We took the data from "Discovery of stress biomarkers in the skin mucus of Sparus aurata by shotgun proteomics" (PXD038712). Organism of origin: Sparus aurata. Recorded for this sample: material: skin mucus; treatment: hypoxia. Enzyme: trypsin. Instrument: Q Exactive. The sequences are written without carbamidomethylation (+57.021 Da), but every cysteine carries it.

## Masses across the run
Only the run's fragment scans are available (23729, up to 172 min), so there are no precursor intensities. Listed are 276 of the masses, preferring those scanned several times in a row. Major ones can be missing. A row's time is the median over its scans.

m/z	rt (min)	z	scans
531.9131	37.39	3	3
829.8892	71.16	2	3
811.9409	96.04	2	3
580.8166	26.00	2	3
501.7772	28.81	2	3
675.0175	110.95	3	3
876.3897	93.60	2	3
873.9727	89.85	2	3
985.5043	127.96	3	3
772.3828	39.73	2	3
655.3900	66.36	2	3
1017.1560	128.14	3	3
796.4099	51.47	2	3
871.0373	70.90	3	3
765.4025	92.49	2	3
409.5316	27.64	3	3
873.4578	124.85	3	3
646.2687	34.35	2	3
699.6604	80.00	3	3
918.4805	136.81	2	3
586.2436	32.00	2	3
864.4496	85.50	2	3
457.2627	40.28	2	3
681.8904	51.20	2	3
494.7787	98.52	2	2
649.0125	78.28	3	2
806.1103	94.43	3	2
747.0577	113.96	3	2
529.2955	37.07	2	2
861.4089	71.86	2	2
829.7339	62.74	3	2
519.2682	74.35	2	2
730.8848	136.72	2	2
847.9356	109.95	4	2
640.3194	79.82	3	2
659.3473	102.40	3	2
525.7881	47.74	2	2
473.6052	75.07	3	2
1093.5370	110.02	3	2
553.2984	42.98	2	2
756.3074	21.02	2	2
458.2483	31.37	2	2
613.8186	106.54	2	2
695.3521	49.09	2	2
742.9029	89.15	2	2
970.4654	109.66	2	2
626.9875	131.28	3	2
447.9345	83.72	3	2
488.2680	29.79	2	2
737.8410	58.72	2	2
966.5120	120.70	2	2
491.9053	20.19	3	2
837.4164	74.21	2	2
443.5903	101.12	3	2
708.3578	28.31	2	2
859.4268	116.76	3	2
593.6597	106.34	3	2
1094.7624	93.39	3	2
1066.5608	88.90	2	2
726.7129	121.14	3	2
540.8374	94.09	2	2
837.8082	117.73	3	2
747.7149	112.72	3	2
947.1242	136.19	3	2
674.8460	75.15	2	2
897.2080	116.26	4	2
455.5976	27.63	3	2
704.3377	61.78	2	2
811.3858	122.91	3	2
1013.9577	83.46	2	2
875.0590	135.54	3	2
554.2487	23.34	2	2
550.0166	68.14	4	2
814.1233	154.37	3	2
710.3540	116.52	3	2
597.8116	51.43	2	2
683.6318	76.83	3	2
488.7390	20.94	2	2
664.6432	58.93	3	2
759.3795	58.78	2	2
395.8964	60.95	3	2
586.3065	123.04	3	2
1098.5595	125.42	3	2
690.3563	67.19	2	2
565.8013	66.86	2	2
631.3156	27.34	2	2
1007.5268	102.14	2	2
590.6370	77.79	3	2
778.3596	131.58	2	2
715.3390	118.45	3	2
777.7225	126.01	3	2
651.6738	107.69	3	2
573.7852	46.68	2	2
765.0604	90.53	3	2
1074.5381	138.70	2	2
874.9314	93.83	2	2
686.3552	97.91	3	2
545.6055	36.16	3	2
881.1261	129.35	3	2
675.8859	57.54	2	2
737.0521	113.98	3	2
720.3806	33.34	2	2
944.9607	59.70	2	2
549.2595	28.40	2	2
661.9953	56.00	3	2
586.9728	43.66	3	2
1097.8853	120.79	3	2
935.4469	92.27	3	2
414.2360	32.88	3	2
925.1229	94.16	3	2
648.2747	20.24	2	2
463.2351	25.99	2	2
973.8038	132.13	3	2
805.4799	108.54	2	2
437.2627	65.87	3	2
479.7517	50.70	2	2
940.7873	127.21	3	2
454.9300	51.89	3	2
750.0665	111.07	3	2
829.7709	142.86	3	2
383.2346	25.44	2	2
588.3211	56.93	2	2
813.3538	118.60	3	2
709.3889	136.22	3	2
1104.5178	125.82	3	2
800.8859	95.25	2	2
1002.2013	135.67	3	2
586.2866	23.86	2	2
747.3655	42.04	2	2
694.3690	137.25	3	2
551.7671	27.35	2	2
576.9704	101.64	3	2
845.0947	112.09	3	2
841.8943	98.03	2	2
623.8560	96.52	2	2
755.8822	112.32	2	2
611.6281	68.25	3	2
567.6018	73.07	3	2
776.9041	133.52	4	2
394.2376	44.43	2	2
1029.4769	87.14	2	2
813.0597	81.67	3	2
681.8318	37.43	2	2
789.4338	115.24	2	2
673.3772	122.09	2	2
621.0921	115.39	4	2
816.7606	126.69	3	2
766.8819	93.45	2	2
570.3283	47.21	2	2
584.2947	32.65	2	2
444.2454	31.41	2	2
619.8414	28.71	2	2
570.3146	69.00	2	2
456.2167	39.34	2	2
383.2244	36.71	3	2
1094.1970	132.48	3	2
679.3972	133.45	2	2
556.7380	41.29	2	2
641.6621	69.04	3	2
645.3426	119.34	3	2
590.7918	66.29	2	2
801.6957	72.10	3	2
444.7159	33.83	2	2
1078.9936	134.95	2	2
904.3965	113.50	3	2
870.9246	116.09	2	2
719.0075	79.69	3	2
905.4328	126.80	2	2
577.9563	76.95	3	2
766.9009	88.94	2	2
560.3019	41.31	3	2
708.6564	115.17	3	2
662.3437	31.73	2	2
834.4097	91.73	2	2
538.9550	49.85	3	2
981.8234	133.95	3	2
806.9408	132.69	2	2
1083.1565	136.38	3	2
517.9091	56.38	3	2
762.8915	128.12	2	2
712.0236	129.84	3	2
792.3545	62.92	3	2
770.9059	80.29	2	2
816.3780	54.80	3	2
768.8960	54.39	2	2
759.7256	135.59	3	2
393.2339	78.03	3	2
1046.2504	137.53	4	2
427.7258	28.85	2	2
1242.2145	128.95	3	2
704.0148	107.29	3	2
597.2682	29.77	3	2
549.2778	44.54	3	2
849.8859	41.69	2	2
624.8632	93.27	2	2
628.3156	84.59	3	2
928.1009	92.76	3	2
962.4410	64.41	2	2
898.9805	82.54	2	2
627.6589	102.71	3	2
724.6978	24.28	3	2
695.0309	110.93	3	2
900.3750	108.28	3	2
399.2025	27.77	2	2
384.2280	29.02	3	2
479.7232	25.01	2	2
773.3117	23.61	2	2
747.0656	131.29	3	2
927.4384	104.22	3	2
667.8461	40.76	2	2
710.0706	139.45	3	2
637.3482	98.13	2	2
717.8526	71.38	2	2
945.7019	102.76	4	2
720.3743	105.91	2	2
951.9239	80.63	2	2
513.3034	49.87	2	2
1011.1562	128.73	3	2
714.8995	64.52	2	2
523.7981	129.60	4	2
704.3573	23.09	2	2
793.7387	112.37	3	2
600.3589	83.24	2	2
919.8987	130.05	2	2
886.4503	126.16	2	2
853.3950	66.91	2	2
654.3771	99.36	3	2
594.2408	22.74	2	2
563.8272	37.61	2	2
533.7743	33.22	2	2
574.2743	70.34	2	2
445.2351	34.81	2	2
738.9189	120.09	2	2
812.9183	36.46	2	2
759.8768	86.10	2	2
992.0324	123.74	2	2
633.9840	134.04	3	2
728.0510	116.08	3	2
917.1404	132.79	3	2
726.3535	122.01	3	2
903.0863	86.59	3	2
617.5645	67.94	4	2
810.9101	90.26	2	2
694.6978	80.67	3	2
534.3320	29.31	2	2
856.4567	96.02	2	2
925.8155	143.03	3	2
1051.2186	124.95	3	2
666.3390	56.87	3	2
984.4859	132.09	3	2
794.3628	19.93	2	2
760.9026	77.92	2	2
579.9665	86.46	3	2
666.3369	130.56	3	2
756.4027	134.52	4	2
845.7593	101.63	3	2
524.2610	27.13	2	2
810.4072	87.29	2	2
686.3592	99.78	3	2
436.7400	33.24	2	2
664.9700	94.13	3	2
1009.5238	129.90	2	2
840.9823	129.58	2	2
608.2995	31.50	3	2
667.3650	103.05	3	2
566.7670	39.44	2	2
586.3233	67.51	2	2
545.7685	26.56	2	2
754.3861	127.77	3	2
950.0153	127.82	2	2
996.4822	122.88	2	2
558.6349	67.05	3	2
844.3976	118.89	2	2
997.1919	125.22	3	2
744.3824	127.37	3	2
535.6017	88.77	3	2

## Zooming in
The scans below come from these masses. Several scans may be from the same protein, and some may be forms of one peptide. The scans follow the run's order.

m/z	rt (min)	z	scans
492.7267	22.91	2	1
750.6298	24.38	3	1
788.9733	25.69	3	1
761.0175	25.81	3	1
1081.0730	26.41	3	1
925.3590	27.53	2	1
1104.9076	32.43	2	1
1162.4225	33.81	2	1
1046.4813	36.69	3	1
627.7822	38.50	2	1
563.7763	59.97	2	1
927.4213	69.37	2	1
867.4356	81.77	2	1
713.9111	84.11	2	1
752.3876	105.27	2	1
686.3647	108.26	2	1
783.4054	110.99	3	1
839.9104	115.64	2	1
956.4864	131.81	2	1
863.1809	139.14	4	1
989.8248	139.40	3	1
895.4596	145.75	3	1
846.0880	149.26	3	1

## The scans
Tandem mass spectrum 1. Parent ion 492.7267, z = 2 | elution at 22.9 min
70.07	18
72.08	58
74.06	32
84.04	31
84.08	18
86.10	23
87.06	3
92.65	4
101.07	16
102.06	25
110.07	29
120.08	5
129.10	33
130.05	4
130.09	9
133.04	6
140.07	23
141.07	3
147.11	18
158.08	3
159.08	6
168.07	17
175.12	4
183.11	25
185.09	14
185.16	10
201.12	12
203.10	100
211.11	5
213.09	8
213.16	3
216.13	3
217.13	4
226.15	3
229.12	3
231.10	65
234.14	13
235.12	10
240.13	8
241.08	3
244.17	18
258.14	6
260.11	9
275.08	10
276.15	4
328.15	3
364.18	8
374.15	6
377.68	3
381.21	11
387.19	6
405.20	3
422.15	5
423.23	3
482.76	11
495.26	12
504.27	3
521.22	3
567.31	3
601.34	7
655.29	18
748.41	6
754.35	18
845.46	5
Candidates, best first:
- TEVCNFSK [very strong, 99%]
From: Echotoxin-2-like (LOC115571285, A0A671XIL3)
Explained peaks:
| m/z | ion |
|---|---|
| 72.08 | imm V |
| 74.06 | a1 |
| 84.04 | imm E-H2O |
| 84.08 | imm K-NH3 |
| 87.06 | imm N |
| 102.06 | imm E |
| 120.08 | imm F |
| 129.10 | y1-H2O |
| 130.09 | y1-NH3 |
| 133.04 | imm C(cam) |
| 147.11 | y1 |
| 201.12 | int EV-CO |
| 203.10 | a2 |
| 211.11 | int EV-H2O |
| 213.09 | b2-H2O |
| 216.13 | y2-H2O |
| 229.12 | int EV |
| 231.10 | b2 |
| 234.14 | y2 |
| 260.11 | int VC |
| 275.08 | int CN |
| 328.15 | y5(2+) |
| 374.15 | int VCN |
| 377.68 | y6(2+) |
| 381.21 | y3 |
| 422.15 | int CNF |
| 495.26 | y4 |
| 521.22 | int VCNF |
| 655.29 | y5 |
| 754.35 | y6 |

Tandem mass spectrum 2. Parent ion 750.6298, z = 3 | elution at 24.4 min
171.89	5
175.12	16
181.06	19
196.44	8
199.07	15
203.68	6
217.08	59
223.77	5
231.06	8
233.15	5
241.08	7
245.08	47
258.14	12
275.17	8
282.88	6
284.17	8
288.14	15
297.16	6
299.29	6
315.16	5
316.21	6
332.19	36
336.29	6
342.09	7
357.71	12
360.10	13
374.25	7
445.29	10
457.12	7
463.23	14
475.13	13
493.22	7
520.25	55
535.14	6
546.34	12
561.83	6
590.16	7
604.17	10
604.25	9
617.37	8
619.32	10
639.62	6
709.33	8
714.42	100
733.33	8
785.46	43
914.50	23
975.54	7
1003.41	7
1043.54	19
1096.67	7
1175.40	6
Candidates, best first:
- DEDDEDDDEEEEAPATAAKR [very strong, 99%]
From: Nucleolin (ncl, A0A671Z3U5)
Explained peaks:
| m/z | ion |
|---|---|
| 175.12 | y1 |
| 217.08 | a2 |
| 231.06 | int DD |
| 245.08 | b2 |
| 315.16 | int ATAA |
| 342.09 | b3-H2O |
| 357.71 | y7(2+) |
| 360.10 | b3 |
| 374.25 | y3 |
| 445.29 | y4 |
| 457.12 | b4-H2O |
| 475.13 | b4 |
| 546.34 | y5 |
| 604.17 | b5 |
| 617.37 | y6 |
| 714.42 | y7 |
| 785.46 | y8 |
| 914.50 | y9 |
| 1003.41 | y18(2+) |
| 1043.54 | y10 |

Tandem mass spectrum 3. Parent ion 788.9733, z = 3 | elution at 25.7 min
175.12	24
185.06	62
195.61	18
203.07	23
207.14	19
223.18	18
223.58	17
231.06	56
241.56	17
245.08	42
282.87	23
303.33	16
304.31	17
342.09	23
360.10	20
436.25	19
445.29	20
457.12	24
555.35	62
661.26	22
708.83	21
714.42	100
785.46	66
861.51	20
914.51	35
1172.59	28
Against scan 2, the neutral mass is about 115.03 Da heavier. Recurring here: scan 2's y1, y4, y7, y8 and y9. Moved by the same mass: scan 2's b2 to 360.10 (b3 here).
Candidates, best first:
- DDEDDEDDDEEEEAPATAAKR [strong, 90%]
From: Nucleolin (ncl, A0A671Z3U5)
Explained peaks:
| m/z | ion |
|---|---|
| 175.12 | y1 |
| 203.07 | a2 |
| 231.06 | b2 |
| 245.08 | int DE |
| 342.09 | b3-H2O |
| 360.10 | b3 |
| 445.29 | y4 |
| 457.12 | b4-H2O |
| 708.83 | y13(2+) |
| 714.42 | y7 |
| 785.46 | y8 |
| 914.51 | y9 |
| 1172.59 | y11 |

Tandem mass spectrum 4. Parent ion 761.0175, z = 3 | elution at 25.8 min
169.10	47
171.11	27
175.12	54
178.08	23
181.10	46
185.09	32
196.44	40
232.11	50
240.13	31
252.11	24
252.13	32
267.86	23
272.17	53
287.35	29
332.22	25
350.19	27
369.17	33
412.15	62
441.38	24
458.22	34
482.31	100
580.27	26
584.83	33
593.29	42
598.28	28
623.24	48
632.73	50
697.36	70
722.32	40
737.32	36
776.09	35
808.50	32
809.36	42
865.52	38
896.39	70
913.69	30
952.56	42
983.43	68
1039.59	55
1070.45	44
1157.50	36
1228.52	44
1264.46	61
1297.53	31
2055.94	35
Candidates, best first:
- SAPSTTAPAAPTASSSSSETSTER [strong, 90%]
From: UV excision repair protein RAD23 (RAD23B, A0A671VE17)
Explained peaks:
| m/z | ion |
|---|---|
| 175.12 | y1 |
| 240.13 | int APA |
| 458.22 | int PSTTA |
| 593.29 | y5 |
| 598.28 | b7-H2O |
| 722.32 | y6 |
| 809.36 | y7 |
| 896.39 | y8 |
| 983.43 | y9 |
| 1070.45 | y10 |
| 1157.50 | y11 |
| 1228.52 | y12 |

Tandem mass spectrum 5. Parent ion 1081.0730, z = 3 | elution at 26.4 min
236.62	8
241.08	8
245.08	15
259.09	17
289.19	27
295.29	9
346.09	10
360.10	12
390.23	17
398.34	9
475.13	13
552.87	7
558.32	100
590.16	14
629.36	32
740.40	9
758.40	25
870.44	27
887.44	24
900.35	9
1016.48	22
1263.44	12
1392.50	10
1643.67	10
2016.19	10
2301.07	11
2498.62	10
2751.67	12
Candidates, best first:
- AKEESEEDDDDEDDEDDDEEEEAPATAAK [strong, 90%]
From: Nucleolin (ncl, A0A671Z3U5)
Explained peaks:
| m/z | ion |
|---|---|
| 241.08 | int EE-H2O |
| 245.08 | int ED |
| 259.09 | int EE |
| 289.19 | y3 |
| 346.09 | int DDD |
| 360.10 | int EDD |
| 390.23 | y4 |
| 475.13 | int EDDD |
| 558.32 | y6 |
| 629.36 | y7 |
| 740.40 | y8-H2O |
| 758.40 | y8 |
| 887.44 | y9 |
| 900.35 | b8-H2O |
| 1016.48 | y10 |
| 1263.44 | b11 |

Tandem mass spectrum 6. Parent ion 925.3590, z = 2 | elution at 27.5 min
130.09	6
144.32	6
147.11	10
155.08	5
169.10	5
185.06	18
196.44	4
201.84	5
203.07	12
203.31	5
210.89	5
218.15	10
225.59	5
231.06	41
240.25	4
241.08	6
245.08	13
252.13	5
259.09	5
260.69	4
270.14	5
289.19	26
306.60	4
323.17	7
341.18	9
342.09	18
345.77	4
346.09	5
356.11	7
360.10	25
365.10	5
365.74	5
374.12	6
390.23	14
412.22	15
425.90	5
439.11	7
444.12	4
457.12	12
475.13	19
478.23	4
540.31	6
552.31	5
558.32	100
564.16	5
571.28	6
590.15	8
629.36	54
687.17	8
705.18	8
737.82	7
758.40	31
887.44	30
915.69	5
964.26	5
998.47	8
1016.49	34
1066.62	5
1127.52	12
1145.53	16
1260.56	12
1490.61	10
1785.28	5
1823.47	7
Against scan 5, this peptide measures about 1391.49 Da lighter. The peaks in common include scan 5's y3, y4, y6, y7, y8, y9 and y10.
Candidates, best first:
- DDEDDDEEEEAPATAAK [very strong, 99%]
From: Nucleolin (ncl, A0A671Z3U5)
Explained peaks:
| m/z | ion |
|---|---|
| 130.09 | y1-NH3 |
| 147.11 | y1 |
| 169.10 | int AP |
| 203.07 | a2 |
| 218.15 | y2 |
| 231.06 | b2 |
| 241.08 | int EE-H2O |
| 245.08 | int DE |
| 252.13 | int PAT-H2O |
| 259.09 | int EE |
| 270.14 | int PAT |
| 289.19 | y3 |
| 341.18 | int APAT |
| 342.09 | b3-H2O |
| 346.09 | int DDD |
| 356.11 | int DEE-H2O |
| 360.10 | b3 |
| 374.12 | int DEE |
| 390.23 | y4 |
| 412.22 | int PATAA |
| 457.12 | b4-H2O |
| 475.13 | b4 |
| 540.31 | y6-H2O |
| 558.32 | y6 |
| 590.15 | b5 |
| 629.36 | y7 |
| 687.17 | b6-H2O |
| 705.18 | b6 |
| 758.40 | y8 |
| 887.44 | y9 |
| 998.47 | y10-H2O |
| 1016.49 | y10 |
| 1127.52 | y11-H2O |
| 1145.53 | y11 |
| 1260.56 | y12 |
| 1490.61 | y14 |

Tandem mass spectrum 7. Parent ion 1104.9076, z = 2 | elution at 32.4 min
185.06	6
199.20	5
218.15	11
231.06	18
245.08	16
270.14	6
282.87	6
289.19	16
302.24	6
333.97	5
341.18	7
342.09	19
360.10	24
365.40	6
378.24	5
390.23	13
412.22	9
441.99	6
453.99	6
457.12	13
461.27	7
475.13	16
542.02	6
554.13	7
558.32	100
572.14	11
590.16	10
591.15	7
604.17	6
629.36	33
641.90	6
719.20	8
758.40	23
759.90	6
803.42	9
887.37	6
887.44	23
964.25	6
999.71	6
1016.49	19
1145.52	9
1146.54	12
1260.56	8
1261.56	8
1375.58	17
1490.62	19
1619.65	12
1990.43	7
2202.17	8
Against scan 3, the neutral mass is about 156.10 Da lighter. The peaks in common include scan 3's b2 and b3. Moved by the same mass: scan 3's y4 to 289.19 (y3 here), y7 to 558.32 (y6 here), y8 to 629.36 (y7 here), y9 to 758.40 (y8 here), y11 to 1016.49 (y10 here).
Candidates, best first:
- DDEDDEDDDEEEEAPATAAK [very strong, 99%]
From: Nucleolin (ncl, A0A671Z3U5)
Explained peaks:
| m/z | ion |
|---|---|
| 218.15 | y2 |
| 231.06 | b2 |
| 245.08 | int DE |
| 270.14 | int PAT |
| 289.19 | y3 |
| 341.18 | int APAT |
| 342.09 | b3-H2O |
| 360.10 | b3 |
| 390.23 | y4 |
| 412.22 | int PATAA |
| 457.12 | b4-H2O |
| 461.27 | y5 |
| 475.13 | b4 |
| 558.32 | y6 |
| 572.14 | b5-H2O |
| 590.16 | b5 |
| 629.36 | y7 |
| 719.20 | b6 |
| 758.40 | y8 |
| 887.44 | y9 |
| 1016.49 | y10 |
| 1260.56 | y12 |
| 1261.56 | y12 13C |
| 1375.58 | y13 |
| 1490.62 | y14 |
| 1619.65 | y15 |

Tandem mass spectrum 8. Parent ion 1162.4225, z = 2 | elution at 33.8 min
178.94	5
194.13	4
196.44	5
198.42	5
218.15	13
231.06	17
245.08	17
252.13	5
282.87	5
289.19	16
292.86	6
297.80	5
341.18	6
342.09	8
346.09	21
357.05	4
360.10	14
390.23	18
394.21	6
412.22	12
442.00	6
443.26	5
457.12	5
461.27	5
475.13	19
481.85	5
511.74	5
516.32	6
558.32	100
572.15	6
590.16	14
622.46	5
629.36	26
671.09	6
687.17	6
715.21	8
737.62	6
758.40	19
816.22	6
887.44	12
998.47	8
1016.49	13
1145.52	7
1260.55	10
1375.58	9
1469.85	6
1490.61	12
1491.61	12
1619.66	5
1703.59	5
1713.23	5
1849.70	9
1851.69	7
Compared with scan 7, this peptide measures about 115.03 Da heavier. The peaks in common include that scan's y7, y8, y9, y10, y12, y13, y14 and y15. Shifted by that mass: that scan's b3 to 475.13 (b4 here), b4 to 590.16 (b5 here).
Candidates, best first:
- DDDEDDEDDDEEEEAPATAAK [very strong, 99%]
From: Nucleolin (ncl, A0A671Z3U5)
Explained peaks:
| m/z | ion |
|---|---|
| 218.15 | y2 |
| 231.06 | b2 |
| 245.08 | int DE |
| 289.19 | y3 |
| 341.18 | int APAT |
| 342.09 | int DDE-H2O |
| 346.09 | b3 |
| 360.10 | int DDE |
| 390.23 | y4 |
| 412.22 | int PATAA |
| 443.26 | y5-H2O |
| 457.12 | b4-H2O |
| 461.27 | y5 |
| 475.13 | b4 |
| 558.32 | y6 |
| 572.15 | b5-H2O |
| 590.16 | b5 |
| 629.36 | y7 |
| 687.17 | b6-H2O |
| 758.40 | y8 |
| 816.22 | b7-H2O |
| 887.44 | y9 |
| 998.47 | y10-H2O |
| 1016.49 | y10 |
| 1145.52 | y11 |
| 1260.55 | y12 |
| 1375.58 | y13 |
| 1490.61 | y14 |
| 1491.61 | y14 13C |
| 1619.66 | y15 |
| 1849.70 | y17 |

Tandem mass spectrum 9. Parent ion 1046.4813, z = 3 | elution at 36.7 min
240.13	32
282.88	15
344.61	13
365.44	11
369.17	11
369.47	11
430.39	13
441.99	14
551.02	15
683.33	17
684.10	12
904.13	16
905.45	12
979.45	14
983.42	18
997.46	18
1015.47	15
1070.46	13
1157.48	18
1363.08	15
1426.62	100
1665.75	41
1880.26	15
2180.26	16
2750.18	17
Relative to scan 4, the neutral mass is about 856.39 Da heavier. Shared peaks include that scan's y9, y10 and y11. Shifted by that mass: that scan's y7 to 1665.75 (y17 here).
Candidates, best first:
- TASQPSPTSSAPSTTAPAAPTASSSSSETSTER [weak, 60%]
From: UV excision repair protein RAD23 (RAD23B, A0A671VE17), if the peptide is right
Explained peaks:
| m/z | ion |
|---|---|
| 240.13 | int APA |
| 983.42 | y9 |
| 997.46 | b11-H2O |
| 1015.47 | b11 |
| 1070.46 | y10 |
| 1157.48 | y11 |
| 1426.62 | y14 |
| 1665.75 | y17 |

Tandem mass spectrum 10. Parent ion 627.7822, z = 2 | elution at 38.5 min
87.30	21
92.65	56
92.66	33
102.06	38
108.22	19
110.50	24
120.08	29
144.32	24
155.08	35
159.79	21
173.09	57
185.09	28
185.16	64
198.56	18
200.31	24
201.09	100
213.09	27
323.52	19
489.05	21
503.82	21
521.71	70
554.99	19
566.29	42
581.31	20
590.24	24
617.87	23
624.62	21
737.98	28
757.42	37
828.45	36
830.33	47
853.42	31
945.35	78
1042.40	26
Candidates, best first:
- IVPDNSMYCR [strong, 90%]
From: Nucleolar protein 56 (NOP56, A0A671U415)
Explained peaks:
| m/z | ion |
|---|---|
| 185.16 | a2 |
| 521.71 | y8(2+) |
| 830.33 | y6 |
| 945.35 | y7 |
| 1042.40 | y8 |

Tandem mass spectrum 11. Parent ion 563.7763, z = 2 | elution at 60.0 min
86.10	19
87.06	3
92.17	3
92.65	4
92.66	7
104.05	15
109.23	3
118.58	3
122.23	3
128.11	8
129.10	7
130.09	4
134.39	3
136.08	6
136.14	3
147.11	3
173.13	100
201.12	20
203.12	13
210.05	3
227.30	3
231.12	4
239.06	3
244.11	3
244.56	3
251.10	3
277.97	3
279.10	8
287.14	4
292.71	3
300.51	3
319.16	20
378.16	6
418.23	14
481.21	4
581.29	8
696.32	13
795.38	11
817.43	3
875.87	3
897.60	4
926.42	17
Candidates, best first:
- SIMVDYVGDK [very strong, 99%]
From: Nucleolin (ncl, A0A671Z3U5)
Explained peaks:
| m/z | ion |
|---|---|
| 86.10 | imm L/I |
| 104.05 | imm M |
| 129.10 | y1-H2O |
| 130.09 | y1-NH3 |
| 136.08 | imm Y |
| 147.11 | y1 |
| 173.13 | a2 |
| 201.12 | b2 |
| 203.12 | int MV-CO |
| 231.12 | int MV |
| 251.10 | int DY-CO |
| 279.10 | int DY |
| 319.16 | y3 |
| 378.16 | int VDY |
| 418.23 | y4 |
| 581.29 | y5 |
| 696.32 | y6 |
| 795.38 | y7 |
| 926.42 | y8 |

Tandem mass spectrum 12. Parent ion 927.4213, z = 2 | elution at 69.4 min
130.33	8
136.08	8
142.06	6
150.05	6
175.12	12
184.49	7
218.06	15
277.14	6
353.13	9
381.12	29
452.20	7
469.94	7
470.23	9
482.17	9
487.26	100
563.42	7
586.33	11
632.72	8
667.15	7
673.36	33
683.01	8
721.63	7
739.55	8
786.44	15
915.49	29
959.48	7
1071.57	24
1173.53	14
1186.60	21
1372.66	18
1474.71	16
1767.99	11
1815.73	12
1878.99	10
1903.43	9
Candidates, best first:
- CGYTGEDGVEISVPQSR [very strong, 99%]
From: Aminomethyltransferase (AMT, A0A671YXI7)
Explained peaks:
| m/z | ion |
|---|---|
| 136.08 | imm Y |
| 175.12 | y1 |
| 218.06 | b2 |
| 353.13 | a3 |
| 381.12 | b3 |
| 470.23 | y4-NH3 |
| 482.17 | b4 |
| 487.26 | y4 |
| 586.33 | y5 |
| 673.36 | y6 |
| 786.44 | y7 |
| 915.49 | y8 |
| 1071.57 | y10 |
| 1186.60 | y11 |
| 1372.66 | y13 |

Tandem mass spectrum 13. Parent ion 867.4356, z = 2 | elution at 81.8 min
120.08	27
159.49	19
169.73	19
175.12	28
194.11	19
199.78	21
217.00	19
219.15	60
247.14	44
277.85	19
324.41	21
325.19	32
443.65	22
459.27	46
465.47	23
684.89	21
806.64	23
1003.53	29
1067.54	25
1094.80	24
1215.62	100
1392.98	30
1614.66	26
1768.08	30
Candidates, best first:
- VFANSPDTACVIGLNR [strong, 90%]
From: ATP-dependent 6-phosphofructokinase (PFKL, A0A671Z490)
Explained peaks:
| m/z | ion |
|---|---|
| 120.08 | imm F |
| 175.12 | y1 |
| 219.15 | a2 |
| 247.14 | b2 |
| 459.27 | y4 |
| 1003.53 | y9 |
| 1215.62 | y11 |

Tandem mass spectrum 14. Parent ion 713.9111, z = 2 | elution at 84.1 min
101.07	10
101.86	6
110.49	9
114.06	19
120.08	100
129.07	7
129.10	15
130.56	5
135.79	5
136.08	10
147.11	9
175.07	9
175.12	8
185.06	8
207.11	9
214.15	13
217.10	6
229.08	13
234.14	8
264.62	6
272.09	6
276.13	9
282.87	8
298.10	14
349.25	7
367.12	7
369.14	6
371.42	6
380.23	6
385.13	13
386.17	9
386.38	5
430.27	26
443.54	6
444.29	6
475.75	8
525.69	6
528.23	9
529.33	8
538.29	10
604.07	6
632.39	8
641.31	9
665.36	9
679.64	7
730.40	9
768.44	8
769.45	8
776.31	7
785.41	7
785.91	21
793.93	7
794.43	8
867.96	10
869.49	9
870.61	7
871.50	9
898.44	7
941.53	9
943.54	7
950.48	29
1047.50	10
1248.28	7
Candidates, best first:
- QILETELAVPVSK [strong, 90%]
From: Fas (TNFRSF6) associated factor 1 (FAF1, A0A671VZL1)
Explained peaks:
| m/z | ion |
|---|---|
| 101.07 | a1 |
| 129.10 | y1-H2O |
| 147.11 | y1 |
| 214.15 | a2 |
| 234.14 | y2 |
| 430.27 | y4 |
| 529.33 | y5 |
| 943.54 | y9 |

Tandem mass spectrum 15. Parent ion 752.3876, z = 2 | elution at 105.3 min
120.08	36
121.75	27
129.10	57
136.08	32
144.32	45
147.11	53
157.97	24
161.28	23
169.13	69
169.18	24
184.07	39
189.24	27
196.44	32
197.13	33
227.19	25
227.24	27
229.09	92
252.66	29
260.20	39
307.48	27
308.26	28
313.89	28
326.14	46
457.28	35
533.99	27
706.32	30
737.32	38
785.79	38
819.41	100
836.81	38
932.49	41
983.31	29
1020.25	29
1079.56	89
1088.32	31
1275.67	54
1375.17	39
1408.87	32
Candidates, best first:
- NNPVFLISEDDLK [very strong, 99%]
From: E3 UFM1-protein ligase 1 (UFL1, A0A671U920)
Explained peaks:
| m/z | ion |
|---|---|
| 120.08 | imm F |
| 129.10 | y1-H2O |
| 147.11 | y1 |
| 229.09 | b2 |
| 260.20 | y2 |
| 326.14 | b3 |
| 457.28 | int PVFL |
| 706.32 | y6 |
| 819.41 | y7 |
| 932.49 | y8 |
| 1079.56 | y9 |
| 1275.67 | y11 |

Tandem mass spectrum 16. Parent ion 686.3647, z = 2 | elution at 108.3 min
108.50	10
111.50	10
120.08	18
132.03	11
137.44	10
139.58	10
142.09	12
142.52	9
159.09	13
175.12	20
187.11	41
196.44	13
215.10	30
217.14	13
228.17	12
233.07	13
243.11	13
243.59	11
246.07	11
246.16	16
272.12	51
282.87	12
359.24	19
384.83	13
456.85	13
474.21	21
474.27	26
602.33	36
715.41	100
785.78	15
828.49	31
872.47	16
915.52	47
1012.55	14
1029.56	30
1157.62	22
Candidates, best first:
- DVGANSILQDIAR [very strong, 99%]
From: Eukaryotic translation elongation factor 1 delta b (guanine nucleotide exchange protein) (EEF1D, A0A671VTI6)
Explained peaks:
| m/z | ion |
|---|---|
| 175.12 | y1 |
| 187.11 | a2 |
| 215.10 | b2 |
| 243.11 | int GAN |
| 246.16 | y2 |
| 272.12 | b3 |
| 359.24 | y3 |
| 474.27 | y4 |
| 602.33 | y5 |
| 715.41 | y6 |
| 828.49 | y7 |
| 915.52 | y8 |
| 1012.55 | y9-NH3 |
| 1029.56 | y9 |
| 1157.62 | y11 |

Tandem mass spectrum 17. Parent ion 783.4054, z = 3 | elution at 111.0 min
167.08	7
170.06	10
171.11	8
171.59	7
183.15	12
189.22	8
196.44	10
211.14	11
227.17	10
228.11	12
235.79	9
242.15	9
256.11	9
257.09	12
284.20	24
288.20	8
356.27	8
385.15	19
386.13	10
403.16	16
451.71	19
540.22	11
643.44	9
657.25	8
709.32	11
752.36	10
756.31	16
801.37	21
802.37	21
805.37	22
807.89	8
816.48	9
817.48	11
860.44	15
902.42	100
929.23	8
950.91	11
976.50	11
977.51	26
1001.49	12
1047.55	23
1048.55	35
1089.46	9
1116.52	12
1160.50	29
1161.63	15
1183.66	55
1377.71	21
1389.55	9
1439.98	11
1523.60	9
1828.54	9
Candidates, best first: unassigned

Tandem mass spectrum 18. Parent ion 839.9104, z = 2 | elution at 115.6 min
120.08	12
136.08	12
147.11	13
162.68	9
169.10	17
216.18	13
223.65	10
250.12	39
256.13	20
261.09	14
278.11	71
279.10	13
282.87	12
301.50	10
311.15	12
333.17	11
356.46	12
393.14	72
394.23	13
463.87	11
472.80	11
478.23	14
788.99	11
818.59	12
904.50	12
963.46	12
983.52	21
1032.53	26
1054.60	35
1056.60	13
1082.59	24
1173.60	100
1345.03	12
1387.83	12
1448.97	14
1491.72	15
Candidates, best first:
- NYDLPGDVLSEELSK [strong, 90%]
From: E3 UFM1-protein ligase 1 (UFL1, A0A671U920)
Explained peaks:
| m/z | ion |
|---|---|
| 136.08 | imm Y |
| 147.11 | y1 |
| 250.12 | a2 |
| 261.09 | b2-NH3 |
| 278.11 | b2 |
| 279.10 | int YD |
| 393.14 | b3 |
| 904.50 | y8 |
| 1173.60 | y11 |

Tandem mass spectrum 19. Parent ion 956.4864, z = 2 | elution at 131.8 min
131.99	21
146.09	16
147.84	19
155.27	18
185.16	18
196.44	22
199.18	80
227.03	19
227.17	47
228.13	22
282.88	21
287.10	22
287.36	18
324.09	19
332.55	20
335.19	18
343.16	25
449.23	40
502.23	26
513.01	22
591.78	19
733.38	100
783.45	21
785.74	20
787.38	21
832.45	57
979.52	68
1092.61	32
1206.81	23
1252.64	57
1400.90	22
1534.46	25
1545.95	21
Candidates, best first:
- LINDGFCLFVGNLNTSK [very strong, 99%]
From: Nucleolin-like (LOC115573135, A0A671XDQ5)
Explained peaks:
| m/z | ion |
|---|---|
| 199.18 | a2 |
| 227.17 | b2 |
| 228.13 | int IN |
| 287.10 | int NDG |
| 335.19 | y3 |
| 343.16 | int IND |
| 449.23 | y4 |
| 733.38 | y7 |
| 832.45 | y8 |
| 979.52 | y9 |
| 1092.61 | y10 |
| 1252.64 | y11 |

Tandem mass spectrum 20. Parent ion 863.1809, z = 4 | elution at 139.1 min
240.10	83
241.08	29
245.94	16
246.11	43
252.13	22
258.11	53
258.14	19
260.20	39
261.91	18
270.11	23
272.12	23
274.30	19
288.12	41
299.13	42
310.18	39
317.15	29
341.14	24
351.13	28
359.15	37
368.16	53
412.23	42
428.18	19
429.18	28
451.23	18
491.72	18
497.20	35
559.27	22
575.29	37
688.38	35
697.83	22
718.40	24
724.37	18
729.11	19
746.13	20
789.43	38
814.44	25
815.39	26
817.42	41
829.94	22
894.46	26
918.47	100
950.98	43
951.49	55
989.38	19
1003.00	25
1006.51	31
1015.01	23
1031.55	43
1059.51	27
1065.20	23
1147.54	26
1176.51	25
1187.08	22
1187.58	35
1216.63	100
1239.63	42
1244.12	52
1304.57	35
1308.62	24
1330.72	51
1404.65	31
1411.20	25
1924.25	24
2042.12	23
Candidates, best first:
- SASAEALSSAVSEYRDQAPTVLGQLTELYHQK [strong, 90%]
From: GCN1 activator of EIF2AK4 (GCN1, A0A671VNW3)
Explained peaks:
| m/z | ion |
|---|---|
| 246.11 | b3 |
| 258.14 | y2-NH3 |
| 270.11 | int SAE-H2O |
| 272.12 | int AEA |
| 288.12 | int SAE |
| 299.13 | b4-H2O |
| 317.15 | b4 |
| 359.15 | int ASAE |
| 412.23 | y3 |
| 428.18 | b5-H2O |
| 451.23 | y7-NH3(2+) |
| 575.29 | y4 |
| 688.38 | y5 |
| 817.42 | y6 |
| 918.47 | y7 |
| 1031.55 | y8 |
| 1216.63 | y10 |

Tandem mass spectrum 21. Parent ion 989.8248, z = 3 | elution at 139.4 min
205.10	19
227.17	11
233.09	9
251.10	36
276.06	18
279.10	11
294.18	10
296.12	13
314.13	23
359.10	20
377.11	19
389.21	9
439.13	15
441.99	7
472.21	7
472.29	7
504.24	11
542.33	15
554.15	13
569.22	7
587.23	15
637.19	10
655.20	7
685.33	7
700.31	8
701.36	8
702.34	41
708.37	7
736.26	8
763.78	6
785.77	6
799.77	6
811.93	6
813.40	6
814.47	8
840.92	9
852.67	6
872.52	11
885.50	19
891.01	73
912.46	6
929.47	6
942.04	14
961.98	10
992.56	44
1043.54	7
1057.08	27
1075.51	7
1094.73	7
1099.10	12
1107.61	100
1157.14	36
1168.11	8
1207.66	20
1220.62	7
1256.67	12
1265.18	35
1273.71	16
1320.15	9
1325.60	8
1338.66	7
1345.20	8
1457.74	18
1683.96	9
Candidates, best first:
- DYCDTVTETILTNATADRIPIATSGIR [strong, 90%]
From: GCN1 activator of EIF2AK4 (GCN1, A0A671VNW3)
Explained peaks:
| m/z | ion |
|---|---|
| 227.17 | int IL |
| 251.10 | a2 |
| 276.06 | int CD |
| 279.10 | b2 |
| 359.10 | int CDT-H2O |
| 377.11 | int CDT |
| 439.13 | b3 |
| 542.33 | y10(2+) |
| 554.15 | b4 |
| 637.19 | b5-H2O |
| 655.20 | b5 |
| 736.26 | b6-H2O |
| 814.47 | y8 |
| 885.50 | y17(2+) |
| 942.04 | y18(2+) |
| 992.56 | y19(2+) |
| 1057.08 | y20(2+) |
| 1099.10 | y21-NH3(2+) |
| 1107.61 | y21(2+) |
| 1157.14 | y22(2+) |
| 1207.66 | y23(2+) |
| 1256.67 | y24-NH3(2+) |
| 1265.18 | y24(2+) |
| 1345.20 | y25(2+) |

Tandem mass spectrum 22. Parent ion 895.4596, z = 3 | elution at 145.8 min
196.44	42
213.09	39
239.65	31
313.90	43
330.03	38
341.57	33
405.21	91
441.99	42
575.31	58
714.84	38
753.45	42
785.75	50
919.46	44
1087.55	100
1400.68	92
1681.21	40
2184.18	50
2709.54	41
Candidates, best first:
- LGVEAVIALMEASPDTPACAIGLSGNK [weak, 60%]
From: ATP-dependent 6-phosphofructokinase (PFKL, A0A671Z490), if the peptide is right
Explained peaks:
| m/z | ion |
|---|---|
| 213.09 | int PD |
| 405.21 | y4 |
| 575.31 | y6 |
| 753.45 | b8 |
| 919.46 | y9 |
| 1087.55 | y11 |
| 1400.68 | y14 |

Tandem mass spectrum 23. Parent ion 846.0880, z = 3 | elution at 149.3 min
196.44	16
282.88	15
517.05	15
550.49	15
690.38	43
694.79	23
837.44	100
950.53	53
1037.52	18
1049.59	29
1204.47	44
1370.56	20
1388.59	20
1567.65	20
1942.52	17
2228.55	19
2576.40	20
Candidates, best first:
- VGDDAEDQTASDLAVVLFETATLR [strong, 90%]
From: Endoplasmin (HSP90B1, A0A671XH81)
Explained peaks:
| m/z | ion |
|---|---|
| 690.38 | y6 |
| 837.44 | y7 |
| 950.53 | y8 |
| 1049.59 | y9 |
| 1204.47 | b12 |
| 1370.56 | b14-H2O |

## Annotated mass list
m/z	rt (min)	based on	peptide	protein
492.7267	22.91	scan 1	TEVCNFSK	Echotoxin-2-like (A0A671XIL3)
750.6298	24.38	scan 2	DEDDEDDDEEEEAPATAAKR	ncl
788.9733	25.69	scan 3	DDEDDEDDDEEEEAPATAAKR	ncl
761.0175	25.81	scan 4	SAPSTTAPAAPTASSSSSETSTER	RAD23B
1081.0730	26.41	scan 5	AKEESEEDDDDEDDEDDDEEEEAPATAAK	ncl
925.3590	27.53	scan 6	DDEDDDEEEEAPATAAK	ncl
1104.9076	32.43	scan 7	DDEDDEDDDEEEEAPATAAK	ncl
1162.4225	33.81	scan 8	DDDEDDEDDDEEEEAPATAAK	ncl
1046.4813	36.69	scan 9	TASQPSPTSSAPSTTAPAAPTASSSSSETSTER (uncertain)	RAD23B, if the peptide is right
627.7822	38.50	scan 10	IVPDNSMYCR	NOP56
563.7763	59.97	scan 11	SIMVDYVGDK	ncl
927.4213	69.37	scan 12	CGYTGEDGVEISVPQSR	AMT
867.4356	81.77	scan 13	VFANSPDTACVIGLNR	PFKL
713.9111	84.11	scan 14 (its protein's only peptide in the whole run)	QILETELAVPVSK	FAF1 (rests on one peptide)
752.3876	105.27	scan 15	NNPVFLISEDDLK	UFL1
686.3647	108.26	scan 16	DVGANSILQDIAR	EEF1D
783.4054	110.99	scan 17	no label	-
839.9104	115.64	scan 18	NYDLPGDVLSEELSK	UFL1
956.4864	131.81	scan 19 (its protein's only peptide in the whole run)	LINDGFCLFVGNLNTSK	Nucleolin-like (A0A671XDQ5) (rests on one peptide)
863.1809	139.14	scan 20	SASAEALSSAVSEYRDQAPTVLGQLTELYHQK	GCN1
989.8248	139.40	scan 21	DYCDTVTETILTNATADRIPIATSGIR	GCN1
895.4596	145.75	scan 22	LGVEAVIALMEASPDTPACAIGLSGNK (uncertain)	PFKL, if the peptide is right
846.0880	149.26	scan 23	VGDDAEDQTASDLAVVLFETATLR	HSP90B1

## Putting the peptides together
- Scans 2, 3, 5, 6, 7, 8 and 11: 7 peptides of Nucleolin (ncl, A0A671Z3U5). These scans cover residues 218-247 and 424-433 of its 694 residues.
- Scans 15 and 18: 2 peptides of E3 UFM1-protein ligase 1 (UFL1, A0A671U920). These scans cover residues 145-159 and 390-402 of its 798 residues.
- Scans 20 and 21: 2 peptides of GCN1 activator of EIF2AK4 (GCN1, A0A671VNW3). These scans cover residues 1163-1194 and 2488-2514 of its 2656 residues.